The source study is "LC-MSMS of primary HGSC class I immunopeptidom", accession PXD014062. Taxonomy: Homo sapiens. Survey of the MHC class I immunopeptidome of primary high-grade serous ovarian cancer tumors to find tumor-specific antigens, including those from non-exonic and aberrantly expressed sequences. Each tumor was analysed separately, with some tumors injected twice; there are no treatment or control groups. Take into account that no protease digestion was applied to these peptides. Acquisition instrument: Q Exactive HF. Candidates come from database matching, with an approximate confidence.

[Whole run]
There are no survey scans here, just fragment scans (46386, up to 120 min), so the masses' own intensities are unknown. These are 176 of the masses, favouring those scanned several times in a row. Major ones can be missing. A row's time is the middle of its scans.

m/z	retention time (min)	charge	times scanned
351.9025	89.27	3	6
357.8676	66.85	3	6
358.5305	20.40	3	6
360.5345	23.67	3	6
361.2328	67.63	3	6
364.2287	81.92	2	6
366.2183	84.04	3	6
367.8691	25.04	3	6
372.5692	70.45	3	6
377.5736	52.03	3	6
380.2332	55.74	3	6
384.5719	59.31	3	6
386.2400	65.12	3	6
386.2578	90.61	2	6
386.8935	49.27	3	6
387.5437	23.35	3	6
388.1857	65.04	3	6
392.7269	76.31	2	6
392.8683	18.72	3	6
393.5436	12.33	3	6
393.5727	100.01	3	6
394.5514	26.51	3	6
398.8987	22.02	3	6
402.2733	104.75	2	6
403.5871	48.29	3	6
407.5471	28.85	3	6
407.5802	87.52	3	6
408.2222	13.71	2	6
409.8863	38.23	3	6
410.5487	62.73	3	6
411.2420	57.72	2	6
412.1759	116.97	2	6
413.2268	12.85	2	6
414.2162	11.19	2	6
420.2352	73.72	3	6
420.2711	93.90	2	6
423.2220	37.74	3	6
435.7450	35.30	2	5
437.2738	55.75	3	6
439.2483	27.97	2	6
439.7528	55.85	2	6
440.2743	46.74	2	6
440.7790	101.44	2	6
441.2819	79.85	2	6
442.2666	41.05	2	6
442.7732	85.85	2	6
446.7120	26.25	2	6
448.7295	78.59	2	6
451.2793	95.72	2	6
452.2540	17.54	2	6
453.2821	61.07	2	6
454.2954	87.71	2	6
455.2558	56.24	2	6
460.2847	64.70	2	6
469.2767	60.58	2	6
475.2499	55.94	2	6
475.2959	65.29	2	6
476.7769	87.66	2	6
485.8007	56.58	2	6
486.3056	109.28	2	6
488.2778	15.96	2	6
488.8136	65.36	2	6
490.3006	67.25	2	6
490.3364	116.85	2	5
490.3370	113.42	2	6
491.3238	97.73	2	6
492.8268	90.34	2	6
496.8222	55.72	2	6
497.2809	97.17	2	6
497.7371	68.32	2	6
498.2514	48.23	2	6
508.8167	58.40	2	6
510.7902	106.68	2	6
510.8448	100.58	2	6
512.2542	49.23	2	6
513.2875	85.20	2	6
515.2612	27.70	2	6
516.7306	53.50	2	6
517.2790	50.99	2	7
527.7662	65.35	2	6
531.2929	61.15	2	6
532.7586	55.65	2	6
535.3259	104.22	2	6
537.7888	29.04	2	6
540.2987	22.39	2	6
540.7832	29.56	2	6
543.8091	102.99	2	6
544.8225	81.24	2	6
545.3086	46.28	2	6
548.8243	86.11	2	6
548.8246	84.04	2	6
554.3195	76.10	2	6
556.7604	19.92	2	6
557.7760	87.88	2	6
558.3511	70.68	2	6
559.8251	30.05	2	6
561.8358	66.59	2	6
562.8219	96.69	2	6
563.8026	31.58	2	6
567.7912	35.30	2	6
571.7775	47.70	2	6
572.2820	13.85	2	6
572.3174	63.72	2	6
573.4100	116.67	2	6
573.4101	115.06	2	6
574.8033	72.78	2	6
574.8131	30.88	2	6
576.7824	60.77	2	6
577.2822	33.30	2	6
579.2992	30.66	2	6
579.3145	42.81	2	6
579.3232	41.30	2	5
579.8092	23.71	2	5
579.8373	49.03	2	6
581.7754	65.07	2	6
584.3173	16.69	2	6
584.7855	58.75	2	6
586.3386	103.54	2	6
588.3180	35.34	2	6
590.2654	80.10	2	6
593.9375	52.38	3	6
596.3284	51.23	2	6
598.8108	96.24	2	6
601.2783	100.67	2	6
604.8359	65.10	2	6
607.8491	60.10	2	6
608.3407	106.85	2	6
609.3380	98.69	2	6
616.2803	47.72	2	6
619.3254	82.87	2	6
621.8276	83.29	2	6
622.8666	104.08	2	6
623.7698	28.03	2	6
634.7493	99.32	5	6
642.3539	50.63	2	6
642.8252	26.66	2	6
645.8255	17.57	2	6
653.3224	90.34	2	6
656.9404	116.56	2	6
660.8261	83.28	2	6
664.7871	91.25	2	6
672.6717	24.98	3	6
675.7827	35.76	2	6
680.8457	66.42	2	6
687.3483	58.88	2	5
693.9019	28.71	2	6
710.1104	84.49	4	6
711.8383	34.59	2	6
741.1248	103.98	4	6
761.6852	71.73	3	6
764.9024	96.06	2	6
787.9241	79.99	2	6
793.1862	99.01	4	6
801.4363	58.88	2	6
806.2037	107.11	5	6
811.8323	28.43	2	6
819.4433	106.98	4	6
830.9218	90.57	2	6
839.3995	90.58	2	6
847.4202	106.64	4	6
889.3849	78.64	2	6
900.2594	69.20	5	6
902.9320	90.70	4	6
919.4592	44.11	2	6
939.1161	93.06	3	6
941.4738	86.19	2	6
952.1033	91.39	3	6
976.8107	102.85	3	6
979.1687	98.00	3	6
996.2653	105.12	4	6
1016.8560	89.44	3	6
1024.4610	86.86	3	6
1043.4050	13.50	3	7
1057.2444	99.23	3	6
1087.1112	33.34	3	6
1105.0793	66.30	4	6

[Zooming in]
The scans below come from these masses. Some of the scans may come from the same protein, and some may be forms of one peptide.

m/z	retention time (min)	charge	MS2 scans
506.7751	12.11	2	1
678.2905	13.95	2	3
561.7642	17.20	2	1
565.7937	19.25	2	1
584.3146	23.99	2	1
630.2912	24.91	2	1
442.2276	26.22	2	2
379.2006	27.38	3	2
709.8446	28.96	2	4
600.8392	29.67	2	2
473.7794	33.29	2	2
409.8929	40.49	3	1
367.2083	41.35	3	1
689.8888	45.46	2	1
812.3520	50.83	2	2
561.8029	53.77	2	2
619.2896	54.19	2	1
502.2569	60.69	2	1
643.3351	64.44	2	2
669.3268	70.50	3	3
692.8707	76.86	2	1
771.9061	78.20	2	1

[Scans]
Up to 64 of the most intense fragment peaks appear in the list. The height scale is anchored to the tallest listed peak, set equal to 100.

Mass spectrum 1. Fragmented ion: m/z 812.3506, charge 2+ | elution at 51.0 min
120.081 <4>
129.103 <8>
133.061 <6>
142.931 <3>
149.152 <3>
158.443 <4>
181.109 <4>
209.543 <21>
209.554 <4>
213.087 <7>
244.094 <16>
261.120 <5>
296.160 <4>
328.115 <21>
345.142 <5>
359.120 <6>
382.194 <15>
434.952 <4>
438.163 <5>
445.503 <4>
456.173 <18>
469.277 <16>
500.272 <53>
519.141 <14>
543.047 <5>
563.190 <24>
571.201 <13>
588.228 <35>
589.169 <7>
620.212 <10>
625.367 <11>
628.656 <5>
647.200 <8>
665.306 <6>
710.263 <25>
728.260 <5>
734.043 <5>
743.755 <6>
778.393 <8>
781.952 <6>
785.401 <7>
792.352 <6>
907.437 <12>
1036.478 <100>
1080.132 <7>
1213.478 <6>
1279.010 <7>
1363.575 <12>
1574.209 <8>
Ion assignments:
133.06 y1
261.12 y2
588.23 y5
382.19 b3
665.31 b6
778.39 b7
907.44 b8
1036.48 b9
1363.58 b12
244.09 y2-NH3
359.12 y3-NH3
571.20 y5-NH3
328.12 int(PDD)
456.17 int(PDDQ)
Peptide candidates: {"LMHPDALEEPDDQN": "99%"}

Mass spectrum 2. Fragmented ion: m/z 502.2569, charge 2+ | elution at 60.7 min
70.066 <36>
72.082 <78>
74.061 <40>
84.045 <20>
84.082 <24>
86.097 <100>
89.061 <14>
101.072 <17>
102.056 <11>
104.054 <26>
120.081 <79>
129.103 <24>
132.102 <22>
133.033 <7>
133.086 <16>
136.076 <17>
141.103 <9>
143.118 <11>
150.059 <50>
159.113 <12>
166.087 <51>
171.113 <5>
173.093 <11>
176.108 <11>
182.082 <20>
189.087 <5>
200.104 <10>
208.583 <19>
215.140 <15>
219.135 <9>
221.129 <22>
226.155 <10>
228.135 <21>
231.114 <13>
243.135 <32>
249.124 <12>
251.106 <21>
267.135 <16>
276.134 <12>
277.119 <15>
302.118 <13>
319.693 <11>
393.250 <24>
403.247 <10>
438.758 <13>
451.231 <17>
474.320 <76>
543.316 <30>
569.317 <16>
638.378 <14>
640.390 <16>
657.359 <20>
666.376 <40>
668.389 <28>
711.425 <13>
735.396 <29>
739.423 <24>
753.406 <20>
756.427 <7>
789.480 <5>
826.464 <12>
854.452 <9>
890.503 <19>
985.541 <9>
Ion assignments:
150.06 y1
251.11 y2
666.38 b6
753.41 b7
854.45 b8
735.40 b7-H2O
141.10 a2
638.38 a6
826.46 a8
70.07 Imm-P
74.06 Imm-T
104.05 Imm-M
120.08 Imm-F
Peptide candidates: {"APRPPFSTM": "90%"}

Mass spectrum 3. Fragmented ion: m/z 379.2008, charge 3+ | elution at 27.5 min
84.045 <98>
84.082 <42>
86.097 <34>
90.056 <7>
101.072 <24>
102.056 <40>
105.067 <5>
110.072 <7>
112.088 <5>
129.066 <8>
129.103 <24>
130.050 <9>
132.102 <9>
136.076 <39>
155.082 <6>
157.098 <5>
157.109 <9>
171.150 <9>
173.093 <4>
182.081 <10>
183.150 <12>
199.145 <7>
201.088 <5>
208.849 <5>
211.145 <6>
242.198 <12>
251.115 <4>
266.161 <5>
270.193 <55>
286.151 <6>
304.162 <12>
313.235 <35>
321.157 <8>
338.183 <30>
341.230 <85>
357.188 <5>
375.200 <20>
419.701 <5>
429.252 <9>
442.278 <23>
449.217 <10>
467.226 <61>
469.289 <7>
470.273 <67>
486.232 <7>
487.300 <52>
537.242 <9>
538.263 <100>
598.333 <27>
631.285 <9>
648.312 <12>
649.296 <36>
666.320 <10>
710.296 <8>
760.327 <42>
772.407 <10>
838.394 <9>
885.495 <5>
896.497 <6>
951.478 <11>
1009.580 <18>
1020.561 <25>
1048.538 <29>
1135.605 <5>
Ion assignments:
182.08 y1
338.18 y2
467.23 y3
538.26 y4
666.32 y5
270.19 b2
341.23 b3
470.27 b4
598.33 b5
321.16 y2-NH3
449.22 y3-H2O
648.31 y5-H2O
649.30 y5-NH3
242.20 a2
313.24 a3
442.28 a4
173.09 int(AE-CO)
201.09 int(AE)
286.15 int(ER)
357.19 int(AER)
84.05 Imm-E-H2O
86.10 Imm-L/I
101.07 Imm-Q
102.06 Imm-E
112.09 Imm-R-NH3
136.08 Imm-Y
Peptide candidates: {"RLAEQAERY": "99%"}

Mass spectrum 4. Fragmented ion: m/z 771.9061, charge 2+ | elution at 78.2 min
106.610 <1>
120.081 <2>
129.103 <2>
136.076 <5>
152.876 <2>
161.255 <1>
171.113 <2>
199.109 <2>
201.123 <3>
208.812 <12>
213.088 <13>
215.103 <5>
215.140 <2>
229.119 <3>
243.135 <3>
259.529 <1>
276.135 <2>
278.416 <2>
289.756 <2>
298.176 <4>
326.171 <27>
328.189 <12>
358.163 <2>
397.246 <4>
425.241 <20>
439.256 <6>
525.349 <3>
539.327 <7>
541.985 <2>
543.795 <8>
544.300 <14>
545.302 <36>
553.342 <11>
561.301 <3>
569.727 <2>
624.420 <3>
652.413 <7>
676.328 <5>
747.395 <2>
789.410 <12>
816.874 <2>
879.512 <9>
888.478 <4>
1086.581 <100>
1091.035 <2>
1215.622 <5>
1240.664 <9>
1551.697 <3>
Ion assignments:
561.30 y5
676.33 y6
789.41 y7
888.48 y8
1086.58 y10
543.80 y10++
1215.62 y11
215.10 b2
328.19 b3
298.18 int(PTV)
358.16 int(DLE)
Peptide candidates: {"VDLEPTVIDEVRTG": "99%"}

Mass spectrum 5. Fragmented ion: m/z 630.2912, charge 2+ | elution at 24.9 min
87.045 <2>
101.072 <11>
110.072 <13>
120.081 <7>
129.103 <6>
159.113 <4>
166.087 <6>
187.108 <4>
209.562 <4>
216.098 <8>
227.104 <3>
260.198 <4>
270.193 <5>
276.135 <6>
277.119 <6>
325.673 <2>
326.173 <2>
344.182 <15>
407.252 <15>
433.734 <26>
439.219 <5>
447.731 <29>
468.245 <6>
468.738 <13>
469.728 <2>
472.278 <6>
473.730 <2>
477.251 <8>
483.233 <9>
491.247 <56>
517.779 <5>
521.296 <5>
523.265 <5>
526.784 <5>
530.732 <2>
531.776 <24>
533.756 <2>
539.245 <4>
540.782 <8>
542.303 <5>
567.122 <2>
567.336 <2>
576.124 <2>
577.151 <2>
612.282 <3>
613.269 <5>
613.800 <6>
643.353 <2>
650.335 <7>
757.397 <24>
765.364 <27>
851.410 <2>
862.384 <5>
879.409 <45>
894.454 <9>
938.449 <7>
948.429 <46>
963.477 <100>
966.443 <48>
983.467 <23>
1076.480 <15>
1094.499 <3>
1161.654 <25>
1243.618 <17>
Ion assignments:
166.09 y1
270.19 b2
407.25 b3
521.30 b4
650.34 b5
325.67 b5++
765.36 b6
879.41 b7
966.44 b8
1094.50 b9
276.14 y2-H2O
277.12 y2-NH3
862.38 b7-NH3
948.43 b8-H2O
1076.48 b9-H2O
539.25 b9-NH3++
851.41 a7
938.45 a8
101.07 Imm-Q
110.07 Imm-H
120.08 Imm-F
Peptide candidates: {"RIHNEDNSQF": "99%"}

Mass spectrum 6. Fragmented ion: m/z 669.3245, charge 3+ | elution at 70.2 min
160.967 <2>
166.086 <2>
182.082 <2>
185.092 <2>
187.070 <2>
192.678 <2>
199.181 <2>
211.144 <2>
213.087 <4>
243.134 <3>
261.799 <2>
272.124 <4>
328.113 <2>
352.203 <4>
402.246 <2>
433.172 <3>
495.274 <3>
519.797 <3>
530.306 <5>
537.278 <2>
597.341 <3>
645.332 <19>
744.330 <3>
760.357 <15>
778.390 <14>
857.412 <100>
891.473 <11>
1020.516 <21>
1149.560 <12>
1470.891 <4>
Ion assignments:
402.25 y3
530.31 y4
645.33 y5
760.36 y6
857.41 y7
495.27 b4
778.39 b7
891.47 b8
1020.52 b9
1149.56 b10
199.18 a2
185.09 int(PD-CO)
187.07 int(DA)
213.09 int(PD)
243.13 int(LE)
328.11 int(PDD)
Peptide candidates: {"LLMHPDALEEPDDQNRI": "99%"}

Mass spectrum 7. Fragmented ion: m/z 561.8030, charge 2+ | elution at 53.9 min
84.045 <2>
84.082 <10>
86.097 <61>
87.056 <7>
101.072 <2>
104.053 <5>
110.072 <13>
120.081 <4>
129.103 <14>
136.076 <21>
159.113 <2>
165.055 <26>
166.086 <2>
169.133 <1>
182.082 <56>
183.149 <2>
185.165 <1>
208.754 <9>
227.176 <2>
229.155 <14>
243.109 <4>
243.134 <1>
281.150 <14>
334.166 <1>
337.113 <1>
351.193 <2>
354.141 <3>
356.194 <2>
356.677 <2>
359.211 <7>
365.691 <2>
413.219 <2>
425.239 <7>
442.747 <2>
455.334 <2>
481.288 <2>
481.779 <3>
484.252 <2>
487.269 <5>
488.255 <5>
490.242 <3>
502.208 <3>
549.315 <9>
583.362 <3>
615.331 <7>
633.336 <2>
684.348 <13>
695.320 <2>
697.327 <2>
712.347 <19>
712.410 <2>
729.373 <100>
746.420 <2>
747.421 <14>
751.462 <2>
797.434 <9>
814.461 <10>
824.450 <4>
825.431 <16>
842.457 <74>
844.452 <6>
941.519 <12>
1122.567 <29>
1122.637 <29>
Ion assignments:
182.08 y1
281.15 y2
359.21 b3
487.27 b4
615.33 b5
729.37 b6
842.46 b7
941.52 b8
712.35 b6-NH3
356.68 b6-NH3++
824.45 b7-H2O
825.43 b7-NH3
413.22 b7-NH3++
814.46 a7
243.11 int(QN)
356.19 int(QNL)
484.25 int(QQNL)
502.21 int(MQQN)
84.05 Imm-Q-NH3
84.08 Imm-K-NH3
86.10 Imm-L/I
87.06 Imm-N
101.07 Imm-Q
104.05 Imm-M
136.08 Imm-Y
Peptide candidates: {"KVMQQNLVY": "99%"}

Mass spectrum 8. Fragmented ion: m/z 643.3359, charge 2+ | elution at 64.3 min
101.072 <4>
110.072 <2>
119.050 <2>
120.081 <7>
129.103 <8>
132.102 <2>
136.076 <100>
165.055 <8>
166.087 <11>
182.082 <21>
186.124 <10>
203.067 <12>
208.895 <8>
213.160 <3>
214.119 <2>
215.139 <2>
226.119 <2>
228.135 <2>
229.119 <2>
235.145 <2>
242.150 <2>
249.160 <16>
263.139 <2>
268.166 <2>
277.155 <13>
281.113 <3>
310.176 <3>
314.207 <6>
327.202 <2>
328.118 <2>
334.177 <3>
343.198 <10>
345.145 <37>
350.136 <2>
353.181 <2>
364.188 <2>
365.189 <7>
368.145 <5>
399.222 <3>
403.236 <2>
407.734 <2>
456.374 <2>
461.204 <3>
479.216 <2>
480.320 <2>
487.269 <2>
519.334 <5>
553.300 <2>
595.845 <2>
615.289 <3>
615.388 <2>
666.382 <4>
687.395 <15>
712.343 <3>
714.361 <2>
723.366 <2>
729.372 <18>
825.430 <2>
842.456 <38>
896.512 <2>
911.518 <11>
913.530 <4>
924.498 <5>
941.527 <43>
Relative to scan 7, the neutral mass is about 163.07 Da heavier. Shared peaks include that scan's b4, b6, b7, b8 and y1.
Ion assignments:
182.08 y1
345.15 y2
487.27 b4
729.37 b6
365.19 b6++
842.46 b7
941.53 b8
712.34 b6-NH3
825.43 b7-NH3
924.50 b8-NH3
913.53 a8
213.16 int(LV)
228.14 int(NL)
235.15 int(VY-CO)
263.14 int(VY)
327.20 int(NLV)
101.07 Imm-Q
136.08 Imm-Y
Peptide candidates: {"KVMQQNLVYY": "99%"}

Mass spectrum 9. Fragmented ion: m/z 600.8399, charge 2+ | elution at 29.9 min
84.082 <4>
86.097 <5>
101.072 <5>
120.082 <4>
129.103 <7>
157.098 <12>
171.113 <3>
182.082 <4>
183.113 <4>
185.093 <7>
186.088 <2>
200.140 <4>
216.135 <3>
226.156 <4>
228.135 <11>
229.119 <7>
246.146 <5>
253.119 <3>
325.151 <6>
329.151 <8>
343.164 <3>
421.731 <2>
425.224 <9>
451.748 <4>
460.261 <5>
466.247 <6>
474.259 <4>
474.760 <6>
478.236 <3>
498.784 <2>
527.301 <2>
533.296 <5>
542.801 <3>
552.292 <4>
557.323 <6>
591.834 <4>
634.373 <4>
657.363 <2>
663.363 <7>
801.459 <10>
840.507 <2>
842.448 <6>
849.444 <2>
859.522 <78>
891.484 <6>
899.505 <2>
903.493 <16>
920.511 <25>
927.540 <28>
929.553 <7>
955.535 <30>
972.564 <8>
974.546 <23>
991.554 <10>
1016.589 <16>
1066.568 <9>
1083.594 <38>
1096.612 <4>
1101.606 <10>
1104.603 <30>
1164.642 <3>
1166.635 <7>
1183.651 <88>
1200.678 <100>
Ion assignments:
246.15 y2
801.46 y7
929.55 y8
1016.59 y9
557.32 y10++
185.09 b2
657.36 b6
842.45 b8
421.73 b8++
955.54 b9
1083.59 b10
228.14 y2-H2O
229.12 y2-NH3
1096.61 y10-NH3
1066.57 b10-NH3
533.30 b10-H2O++
157.10 a2
927.54 a9
591.83 precursor-H2O++
1200.68 precursor
84.08 Imm-K-NH3
86.10 Imm-L/I
101.07 Imm-Q
Peptide candidates: {"SPSKTRGQIQV": "99%"}

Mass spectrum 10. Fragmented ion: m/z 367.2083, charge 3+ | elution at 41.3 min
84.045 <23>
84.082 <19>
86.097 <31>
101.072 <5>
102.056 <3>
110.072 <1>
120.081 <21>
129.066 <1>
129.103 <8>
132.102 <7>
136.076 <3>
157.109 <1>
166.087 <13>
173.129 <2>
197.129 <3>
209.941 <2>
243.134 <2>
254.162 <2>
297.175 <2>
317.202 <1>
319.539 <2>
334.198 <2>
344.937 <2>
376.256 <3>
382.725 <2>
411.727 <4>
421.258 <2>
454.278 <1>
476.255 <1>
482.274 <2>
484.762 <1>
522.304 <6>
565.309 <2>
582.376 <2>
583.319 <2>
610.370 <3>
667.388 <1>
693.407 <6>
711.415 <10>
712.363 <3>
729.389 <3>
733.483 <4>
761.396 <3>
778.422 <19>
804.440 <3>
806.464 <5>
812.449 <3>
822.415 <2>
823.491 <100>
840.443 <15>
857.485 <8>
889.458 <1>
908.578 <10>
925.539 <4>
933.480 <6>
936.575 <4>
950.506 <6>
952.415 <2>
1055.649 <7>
Ion assignments:
132.10 y1
610.37 b5
711.42 b6
484.76 b8++
243.13 y2-NH3
297.18 b5-NH3++
693.41 b6-H2O
411.73 b7-H2O++
950.51 b8-H2O
476.26 b8-NH3++
582.38 a5
482.27 int(PRLD)
583.32 int(PRLDT)
712.36 int(PRLDTE)
84.05 Imm-E-H2O
84.08 Imm-K-NH3
86.10 Imm-L/I
101.07 Imm-Q
102.06 Imm-E
Peptide candidates: {"KPRLDTEQL": "98%"}

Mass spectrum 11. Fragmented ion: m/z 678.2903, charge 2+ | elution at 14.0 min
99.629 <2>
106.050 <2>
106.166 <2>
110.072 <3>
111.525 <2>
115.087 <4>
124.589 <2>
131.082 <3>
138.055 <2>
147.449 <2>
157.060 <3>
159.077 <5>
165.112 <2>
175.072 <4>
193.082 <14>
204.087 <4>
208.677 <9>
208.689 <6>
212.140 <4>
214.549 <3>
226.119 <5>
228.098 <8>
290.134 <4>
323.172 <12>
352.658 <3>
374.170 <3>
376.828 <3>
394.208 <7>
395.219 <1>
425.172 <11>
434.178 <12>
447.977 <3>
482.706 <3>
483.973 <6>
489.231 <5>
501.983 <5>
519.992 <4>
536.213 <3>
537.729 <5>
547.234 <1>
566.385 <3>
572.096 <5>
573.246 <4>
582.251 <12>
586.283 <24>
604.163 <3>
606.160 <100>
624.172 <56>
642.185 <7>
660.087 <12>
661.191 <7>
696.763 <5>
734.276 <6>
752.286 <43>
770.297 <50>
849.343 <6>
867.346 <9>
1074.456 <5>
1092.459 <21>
Ion assignments:
106.05 y1
193.08 y2
489.23 y5
586.28 y6
770.30 b7
867.35 b8
434.18 b8++
482.71 b9++
1092.46 b10
582.25 b11++
175.07 y2-H2O
374.17 y4-H2O
536.21 b5-H2O
752.29 b7-H2O
849.34 b8-H2O
425.17 b8-H2O++
1074.46 b10-H2O
537.73 b10-H2O++
573.25 b11-H2O++
131.08 int(SA-CO)
159.08 int(SA)
226.12 int(PQ)
323.17 int(PPQ)
394.21 int(PPQA)
110.07 Imm-H
Peptide candidates: {"ESAEHSEPPQASS": "99%"}

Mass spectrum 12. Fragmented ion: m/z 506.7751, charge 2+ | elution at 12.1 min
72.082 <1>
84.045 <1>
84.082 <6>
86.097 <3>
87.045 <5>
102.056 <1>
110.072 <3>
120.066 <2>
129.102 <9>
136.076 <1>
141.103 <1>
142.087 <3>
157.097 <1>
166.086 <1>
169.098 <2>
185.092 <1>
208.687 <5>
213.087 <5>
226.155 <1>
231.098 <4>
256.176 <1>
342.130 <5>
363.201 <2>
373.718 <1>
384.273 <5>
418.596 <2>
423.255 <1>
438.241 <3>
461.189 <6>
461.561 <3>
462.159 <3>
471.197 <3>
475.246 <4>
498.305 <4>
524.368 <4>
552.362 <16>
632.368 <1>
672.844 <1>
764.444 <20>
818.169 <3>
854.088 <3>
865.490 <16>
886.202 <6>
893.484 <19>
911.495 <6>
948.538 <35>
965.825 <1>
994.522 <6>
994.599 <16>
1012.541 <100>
Ion assignments:
120.07 y1
461.19 y4
256.18 b2
384.27 b3
552.36 b5
764.44 b7
893.48 b8
102.06 y1-H2O
231.10 y2-H2O
373.72 b7-H2O++
438.24 b8-H2O++
524.37 a5
865.49 a8
1012.54 precursor
342.13 int(PDE)
72.08 Imm-V
84.05 Imm-E-H2O
84.08 Imm-K-NH3
Peptide candidates: {"RVKPAPDET": "98%"}

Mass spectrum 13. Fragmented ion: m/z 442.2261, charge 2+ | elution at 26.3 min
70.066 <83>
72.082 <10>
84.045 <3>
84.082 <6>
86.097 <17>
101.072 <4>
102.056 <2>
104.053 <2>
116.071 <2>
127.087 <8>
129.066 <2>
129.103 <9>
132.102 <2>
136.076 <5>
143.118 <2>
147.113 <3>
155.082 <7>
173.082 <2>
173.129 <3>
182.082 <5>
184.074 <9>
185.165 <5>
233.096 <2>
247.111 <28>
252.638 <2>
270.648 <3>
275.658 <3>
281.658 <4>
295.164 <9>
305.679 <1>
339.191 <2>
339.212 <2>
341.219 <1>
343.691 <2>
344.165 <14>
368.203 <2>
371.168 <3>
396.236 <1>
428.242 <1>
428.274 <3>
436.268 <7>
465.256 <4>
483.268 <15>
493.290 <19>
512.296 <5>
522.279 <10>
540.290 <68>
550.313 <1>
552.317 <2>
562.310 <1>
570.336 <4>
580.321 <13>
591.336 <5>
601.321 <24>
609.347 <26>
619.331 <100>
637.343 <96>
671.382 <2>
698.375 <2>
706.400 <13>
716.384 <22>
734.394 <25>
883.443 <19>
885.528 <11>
Ion assignments:
247.11 y2
344.17 y3
129.07 b2
540.29 b6
270.65 b6++
637.34 b7
734.39 b8
522.28 b6-H2O
619.33 b7-H2O
716.38 b8-H2O
101.07 a2
512.30 a6
609.35 a7
706.40 a8
883.44 precursor
127.09 int(GP-CO)
155.08 int(GP)
70.07 Imm-P
104.05 Imm-M
Peptide candidates: {"GAGPRTPPM": "98%"}

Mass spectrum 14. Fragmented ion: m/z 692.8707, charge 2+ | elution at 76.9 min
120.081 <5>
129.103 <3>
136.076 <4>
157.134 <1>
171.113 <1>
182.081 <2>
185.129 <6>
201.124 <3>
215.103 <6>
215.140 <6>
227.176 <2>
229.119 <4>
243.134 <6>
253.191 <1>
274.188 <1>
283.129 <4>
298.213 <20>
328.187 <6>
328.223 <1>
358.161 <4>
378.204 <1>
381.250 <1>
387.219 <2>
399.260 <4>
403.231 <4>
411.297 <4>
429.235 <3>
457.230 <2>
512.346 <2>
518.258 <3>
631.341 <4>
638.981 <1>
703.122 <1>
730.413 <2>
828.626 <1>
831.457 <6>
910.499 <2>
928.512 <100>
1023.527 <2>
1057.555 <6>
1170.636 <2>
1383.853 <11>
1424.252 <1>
Relative to scan 4, this peptide measures about 158.07 Da lighter. Recurring here: scan 4's b2 and b3. Shifted by that mass: that scan's y5 to 403.23 (y3 here), y6 to 518.26 (y4 here), y7 to 631.34 (y5 here), y8 to 730.41 (y6 here), y10 to 928.51 (y8 here).
Ion assignments:
274.19 y2
403.23 y3
518.26 y4
631.34 y5
730.41 y6
831.46 y7
928.51 y8
1057.56 y9
1170.64 y10
215.10 b2
328.19 b3
457.23 b4
910.50 y8-H2O
429.24 a4
201.12 int(TV)
215.14 int(LE-CO)
229.12 int(DL)
243.13 int(LE)
358.16 int(DLE)
Peptide candidates: {"VDLEPTVIDEVR": "99%"}

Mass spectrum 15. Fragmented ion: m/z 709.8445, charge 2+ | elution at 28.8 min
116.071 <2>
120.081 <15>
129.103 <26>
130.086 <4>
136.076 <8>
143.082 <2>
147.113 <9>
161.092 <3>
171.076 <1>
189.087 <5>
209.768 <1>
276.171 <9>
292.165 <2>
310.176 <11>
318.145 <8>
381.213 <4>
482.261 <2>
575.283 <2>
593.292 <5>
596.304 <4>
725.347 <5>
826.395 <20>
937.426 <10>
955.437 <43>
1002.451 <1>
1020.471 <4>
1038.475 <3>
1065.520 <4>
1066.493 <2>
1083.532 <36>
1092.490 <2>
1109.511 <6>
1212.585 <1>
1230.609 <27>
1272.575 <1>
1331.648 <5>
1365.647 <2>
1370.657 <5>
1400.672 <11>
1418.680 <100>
Ion assignments:
147.11 y1
310.18 y2
381.21 y3
482.26 y4
596.30 y5
725.35 y6
826.40 y7
955.44 y8
1083.53 y9
1230.61 y10
1331.65 y11
189.09 b2
593.29 b5
937.43 b8
1038.48 b9
1109.51 b10
1272.58 b11
129.10 y1-H2O
130.09 y1-NH3
292.17 y2-H2O
1065.52 y9-H2O
1212.59 y10-H2O
171.08 b2-H2O
318.15 b3-H2O
575.28 b5-H2O
1020.47 b9-H2O
1092.49 b10-NH3
161.09 a2
1418.68 precursor
276.17 int(FK)
120.08 Imm-F
136.08 Imm-Y
Peptide candidates: {"STFKETENTAYK": "99%"}

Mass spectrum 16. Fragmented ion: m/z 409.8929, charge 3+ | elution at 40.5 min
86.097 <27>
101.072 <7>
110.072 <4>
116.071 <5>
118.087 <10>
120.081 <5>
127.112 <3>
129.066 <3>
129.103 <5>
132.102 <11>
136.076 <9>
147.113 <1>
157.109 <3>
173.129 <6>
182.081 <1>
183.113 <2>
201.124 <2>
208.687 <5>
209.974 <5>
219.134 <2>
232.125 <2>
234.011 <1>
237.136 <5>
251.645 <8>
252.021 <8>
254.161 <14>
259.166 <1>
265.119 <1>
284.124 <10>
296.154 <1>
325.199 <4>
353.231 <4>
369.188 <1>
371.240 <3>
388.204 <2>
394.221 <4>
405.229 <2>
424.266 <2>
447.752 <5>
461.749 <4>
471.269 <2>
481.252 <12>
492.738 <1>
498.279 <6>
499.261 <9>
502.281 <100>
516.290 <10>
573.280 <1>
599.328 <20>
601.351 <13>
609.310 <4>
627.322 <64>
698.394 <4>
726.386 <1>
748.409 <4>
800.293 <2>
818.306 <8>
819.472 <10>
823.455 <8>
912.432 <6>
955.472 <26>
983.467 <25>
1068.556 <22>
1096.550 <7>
Ion assignments:
405.23 y3
502.28 y4
251.65 y4++
601.35 y5
254.16 b2
325.20 b3
499.26 b5
627.32 b6
726.39 b7
388.20 y3-NH3
237.14 b2-NH3
394.22 b4-H2O
481.25 b5-H2O
609.31 b6-H2O
471.27 a5
599.33 a6
698.39 a7
353.23 int(VPR)
101.07 Imm-Q
Peptide candidates: {"RPASSQVPRVM": "99%"}

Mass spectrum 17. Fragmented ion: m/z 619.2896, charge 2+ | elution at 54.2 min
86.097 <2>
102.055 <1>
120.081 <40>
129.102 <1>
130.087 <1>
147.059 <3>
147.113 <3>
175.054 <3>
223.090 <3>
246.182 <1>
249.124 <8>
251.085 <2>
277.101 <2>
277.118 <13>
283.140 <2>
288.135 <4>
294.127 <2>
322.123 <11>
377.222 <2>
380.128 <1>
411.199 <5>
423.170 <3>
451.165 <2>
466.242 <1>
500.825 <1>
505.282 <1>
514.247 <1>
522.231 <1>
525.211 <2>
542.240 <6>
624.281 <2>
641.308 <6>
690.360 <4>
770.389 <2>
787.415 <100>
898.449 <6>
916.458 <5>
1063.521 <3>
Ion assignments:
147.11 y1
246.18 y2
377.22 y3
505.28 y4
690.36 y6
787.42 y7
916.46 y8
1063.52 y9
175.05 b2
322.12 b3
451.17 b4
129.10 y1-H2O
130.09 y1-NH3
770.39 y7-NH3
898.45 y8-H2O
147.06 a2
294.13 a3
423.17 a4
223.09 int(CF-CO)
249.12 int(FE-CO)
251.09 int(CF)
277.12 int(FE)
283.14 int(PAN)
380.13 int(CFE)
411.20 int(PANQ)
542.24 int(PANQM)
641.31 int(PANQMV)
102.06 Imm-E
120.08 Imm-F
Peptide candidates: {"ACFEPANQMVK": "99%"}

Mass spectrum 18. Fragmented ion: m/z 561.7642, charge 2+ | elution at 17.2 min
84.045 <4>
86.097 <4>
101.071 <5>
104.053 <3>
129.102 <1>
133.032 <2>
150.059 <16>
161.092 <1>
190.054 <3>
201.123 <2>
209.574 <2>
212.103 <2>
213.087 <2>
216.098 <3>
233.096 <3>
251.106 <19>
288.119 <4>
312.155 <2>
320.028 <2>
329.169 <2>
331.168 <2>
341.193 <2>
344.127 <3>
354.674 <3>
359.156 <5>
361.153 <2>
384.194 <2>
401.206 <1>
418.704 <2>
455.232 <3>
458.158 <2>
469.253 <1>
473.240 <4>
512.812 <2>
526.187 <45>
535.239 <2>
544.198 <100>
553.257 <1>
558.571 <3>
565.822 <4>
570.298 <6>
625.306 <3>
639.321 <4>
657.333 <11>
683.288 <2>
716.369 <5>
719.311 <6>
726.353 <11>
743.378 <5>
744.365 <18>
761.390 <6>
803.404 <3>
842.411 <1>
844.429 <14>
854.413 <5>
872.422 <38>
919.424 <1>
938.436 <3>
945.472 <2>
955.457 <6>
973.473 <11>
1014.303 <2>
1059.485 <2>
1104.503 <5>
Ion assignments:
150.06 y1
251.11 y2
938.44 y9
341.19 b3
469.25 b5
570.30 b6
657.33 b7
329.17 b7++
744.37 b8
872.42 b9
973.47 b10
233.10 y2-H2O
361.15 y3-H2O
639.32 b7-H2O
726.35 b8-H2O
854.41 b9-H2O
955.46 b10-H2O
716.37 a8
844.43 a9
945.47 a10
84.05 Imm-Q-NH3
101.07 Imm-Q
104.05 Imm-M
Peptide candidates: {"SPRAGTSSQTM": "99%"}

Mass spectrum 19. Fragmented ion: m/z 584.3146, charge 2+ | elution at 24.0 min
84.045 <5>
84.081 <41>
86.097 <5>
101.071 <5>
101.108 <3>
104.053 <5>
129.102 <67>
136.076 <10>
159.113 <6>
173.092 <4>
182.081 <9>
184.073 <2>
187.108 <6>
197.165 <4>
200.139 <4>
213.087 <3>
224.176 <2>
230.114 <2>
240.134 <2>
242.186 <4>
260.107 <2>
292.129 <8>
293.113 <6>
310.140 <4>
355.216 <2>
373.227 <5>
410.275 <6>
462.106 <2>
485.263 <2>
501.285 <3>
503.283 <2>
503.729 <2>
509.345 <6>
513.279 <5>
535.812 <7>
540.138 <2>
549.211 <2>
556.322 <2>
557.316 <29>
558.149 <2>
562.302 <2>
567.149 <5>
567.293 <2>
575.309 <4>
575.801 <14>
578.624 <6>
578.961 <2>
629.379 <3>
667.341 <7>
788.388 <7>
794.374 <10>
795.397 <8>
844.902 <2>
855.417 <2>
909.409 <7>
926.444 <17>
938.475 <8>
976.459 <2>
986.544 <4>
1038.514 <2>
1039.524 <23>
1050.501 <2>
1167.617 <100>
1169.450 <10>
Ion assignments:
182.08 y1
310.14 y2
667.34 y5
795.40 y6
926.44 y7
1039.52 y8
242.19 b2
373.23 b3
501.29 b4
629.38 b5
986.54 b8
292.13 y2-H2O
293.11 y2-NH3
909.41 y7-NH3
224.18 b2-H2O
355.22 b3-H2O
485.26 b8-NH3++
101.11 a1
575.31 precursor-H2O++
575.80 precursor-NH3++
1167.62 precursor
84.05 Imm-Q-NH3
84.08 Imm-K-NH3
86.10 Imm-L/I
101.07 Imm-Q
104.05 Imm-M
136.08 Imm-Y
Peptide candidates: {"KLMQKTQQY": "99%"}

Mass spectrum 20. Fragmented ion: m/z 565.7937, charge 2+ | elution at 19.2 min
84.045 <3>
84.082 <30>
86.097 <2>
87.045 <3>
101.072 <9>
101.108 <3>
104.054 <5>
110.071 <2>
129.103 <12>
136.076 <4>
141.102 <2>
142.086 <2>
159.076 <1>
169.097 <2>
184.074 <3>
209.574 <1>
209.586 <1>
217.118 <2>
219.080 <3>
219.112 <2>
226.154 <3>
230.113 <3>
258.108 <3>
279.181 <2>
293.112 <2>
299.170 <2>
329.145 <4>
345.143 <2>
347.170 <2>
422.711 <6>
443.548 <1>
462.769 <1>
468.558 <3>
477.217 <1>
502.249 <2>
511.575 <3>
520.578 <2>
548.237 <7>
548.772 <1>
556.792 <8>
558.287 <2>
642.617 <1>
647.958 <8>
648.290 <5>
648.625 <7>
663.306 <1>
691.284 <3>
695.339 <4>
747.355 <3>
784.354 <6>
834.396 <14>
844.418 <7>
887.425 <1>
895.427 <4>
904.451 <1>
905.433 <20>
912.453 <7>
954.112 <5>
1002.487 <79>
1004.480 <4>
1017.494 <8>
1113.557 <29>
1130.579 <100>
Ion assignments:
834.40 y7
905.43 y8
1002.49 y9
226.15 b2
912.45 b8
887.43 y8-H2O
279.18 b3-H2O
895.43 b8-NH3
101.11 a1
556.79 precursor-H2O++
1130.58 precursor
84.05 Imm-E-H2O
84.08 Imm-K-NH3
86.10 Imm-L/I
101.07 Imm-Q
Peptide candidates: {"KPASQREDSL": "99%"}

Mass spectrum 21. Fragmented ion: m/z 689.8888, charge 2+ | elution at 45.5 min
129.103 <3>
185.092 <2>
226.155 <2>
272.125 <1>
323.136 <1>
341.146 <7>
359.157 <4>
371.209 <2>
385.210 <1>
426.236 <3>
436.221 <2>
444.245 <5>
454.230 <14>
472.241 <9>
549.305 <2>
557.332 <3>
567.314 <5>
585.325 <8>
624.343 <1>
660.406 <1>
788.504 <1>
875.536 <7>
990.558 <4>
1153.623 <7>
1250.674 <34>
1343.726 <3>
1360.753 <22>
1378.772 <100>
Ion assignments:
660.41 y6
788.50 y7
875.54 y8
990.56 y9
1153.62 y10
1250.67 y11
226.16 b2
624.34 b11++
371.21 b3-H2O
1378.77 precursor
Peptide candidates: {"KPYDSKSLRTAL": "99%"}

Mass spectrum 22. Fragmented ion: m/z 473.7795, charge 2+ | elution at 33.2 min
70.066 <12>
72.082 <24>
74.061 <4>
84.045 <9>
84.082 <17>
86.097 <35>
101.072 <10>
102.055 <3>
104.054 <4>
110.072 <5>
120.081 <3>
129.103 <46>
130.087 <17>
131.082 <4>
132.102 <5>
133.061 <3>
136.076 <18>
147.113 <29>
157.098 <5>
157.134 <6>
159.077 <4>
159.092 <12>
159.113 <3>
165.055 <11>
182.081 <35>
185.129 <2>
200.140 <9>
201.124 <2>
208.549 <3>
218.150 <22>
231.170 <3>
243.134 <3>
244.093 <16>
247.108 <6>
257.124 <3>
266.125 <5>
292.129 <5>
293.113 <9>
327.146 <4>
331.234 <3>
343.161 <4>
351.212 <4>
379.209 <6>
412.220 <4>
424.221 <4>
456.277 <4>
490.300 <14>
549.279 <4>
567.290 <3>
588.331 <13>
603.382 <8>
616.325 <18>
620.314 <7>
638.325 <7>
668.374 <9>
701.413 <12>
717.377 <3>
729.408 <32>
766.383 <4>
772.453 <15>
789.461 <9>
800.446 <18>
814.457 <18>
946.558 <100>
Ion assignments: no ion series assigned
Peptide candidates: unassigned

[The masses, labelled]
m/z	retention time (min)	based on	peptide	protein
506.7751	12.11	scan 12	RVKPAPDET	ILF2
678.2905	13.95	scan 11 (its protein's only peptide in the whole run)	ESAEHSEPPQASS	PPDPF (rests on one peptide)
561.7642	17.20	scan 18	SPRAGTSSQTM	MED14
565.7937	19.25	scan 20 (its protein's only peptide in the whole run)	KPASQREDSL	EVA1C (rests on one peptide)
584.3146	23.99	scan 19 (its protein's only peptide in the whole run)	KLMQKTQQY	PSPC1 (rests on one peptide)
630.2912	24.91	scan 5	RIHNEDNSQF	TLK2
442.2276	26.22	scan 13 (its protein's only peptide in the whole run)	GAGPRTPPM	C19orf84 (rests on one peptide)
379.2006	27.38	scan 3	RLAEQAERY	YWHAG (or a close relative)
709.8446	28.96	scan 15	STFKETENTAYK	WDR44
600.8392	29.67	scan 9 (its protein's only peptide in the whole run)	SPSKTRGQIQV	TK1 (rests on one peptide)
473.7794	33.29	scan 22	unassigned	-
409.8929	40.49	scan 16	RPASSQVPRVM	PABPC1 (or a close relative)
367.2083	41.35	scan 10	KPRLDTEQL	TLK2
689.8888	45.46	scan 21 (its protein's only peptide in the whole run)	KPYDSKSLRTAL	EPCAM (rests on one peptide)
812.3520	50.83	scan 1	LMHPDALEEPDDQN	FCGR2B
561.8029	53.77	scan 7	KVMQQNLVY	CRTAP
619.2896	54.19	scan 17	ACFEPANQMVK	TUBA1A (or a close relative)
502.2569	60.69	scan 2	APRPPFSTM	PABPC1
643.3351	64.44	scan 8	KVMQQNLVYY	CRTAP
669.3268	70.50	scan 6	LLMHPDALEEPDDQNRI	FCGR2B
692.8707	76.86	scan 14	VDLEPTVIDEVR	TUBA1A (or a close relative)
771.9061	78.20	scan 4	VDLEPTVIDEVRTG	TUBA1A (or a close relative)

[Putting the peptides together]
- Scans 1 and 6: 2 peptides of Low affinity immunoglobulin gamma Fc region receptor II-b (FCGR2B, P31994). These scans cover residues 294-310 of its 310 residues.
- Scans 2 and 16: 2 peptides of Polyadenylate-binding protein 1 (PABPC1, P11940). These scans cover residues 458-477 of its 636 residues. 1 of the peptides could also come from a close relative.
- Scans 4, 14 and 17: 3 peptides of Tubulin alpha-1A chain (TUBA1A, Q71U36). These scans cover residues 68-81 and 294-304 of its 451 residues. Each could also come from a close relative.
- Scans 5 and 10: 2 peptides of Serine/threonine-protein kinase tousled-like 2 (TLK2, Q86UE8). These scans cover residues 156-164 and 443-452 of its 772 residues.
- Scans 7 and 8: 2 peptides of Cartilage-associated protein (CRTAP, O75718). These scans cover residues 329-338 of its 401 residues.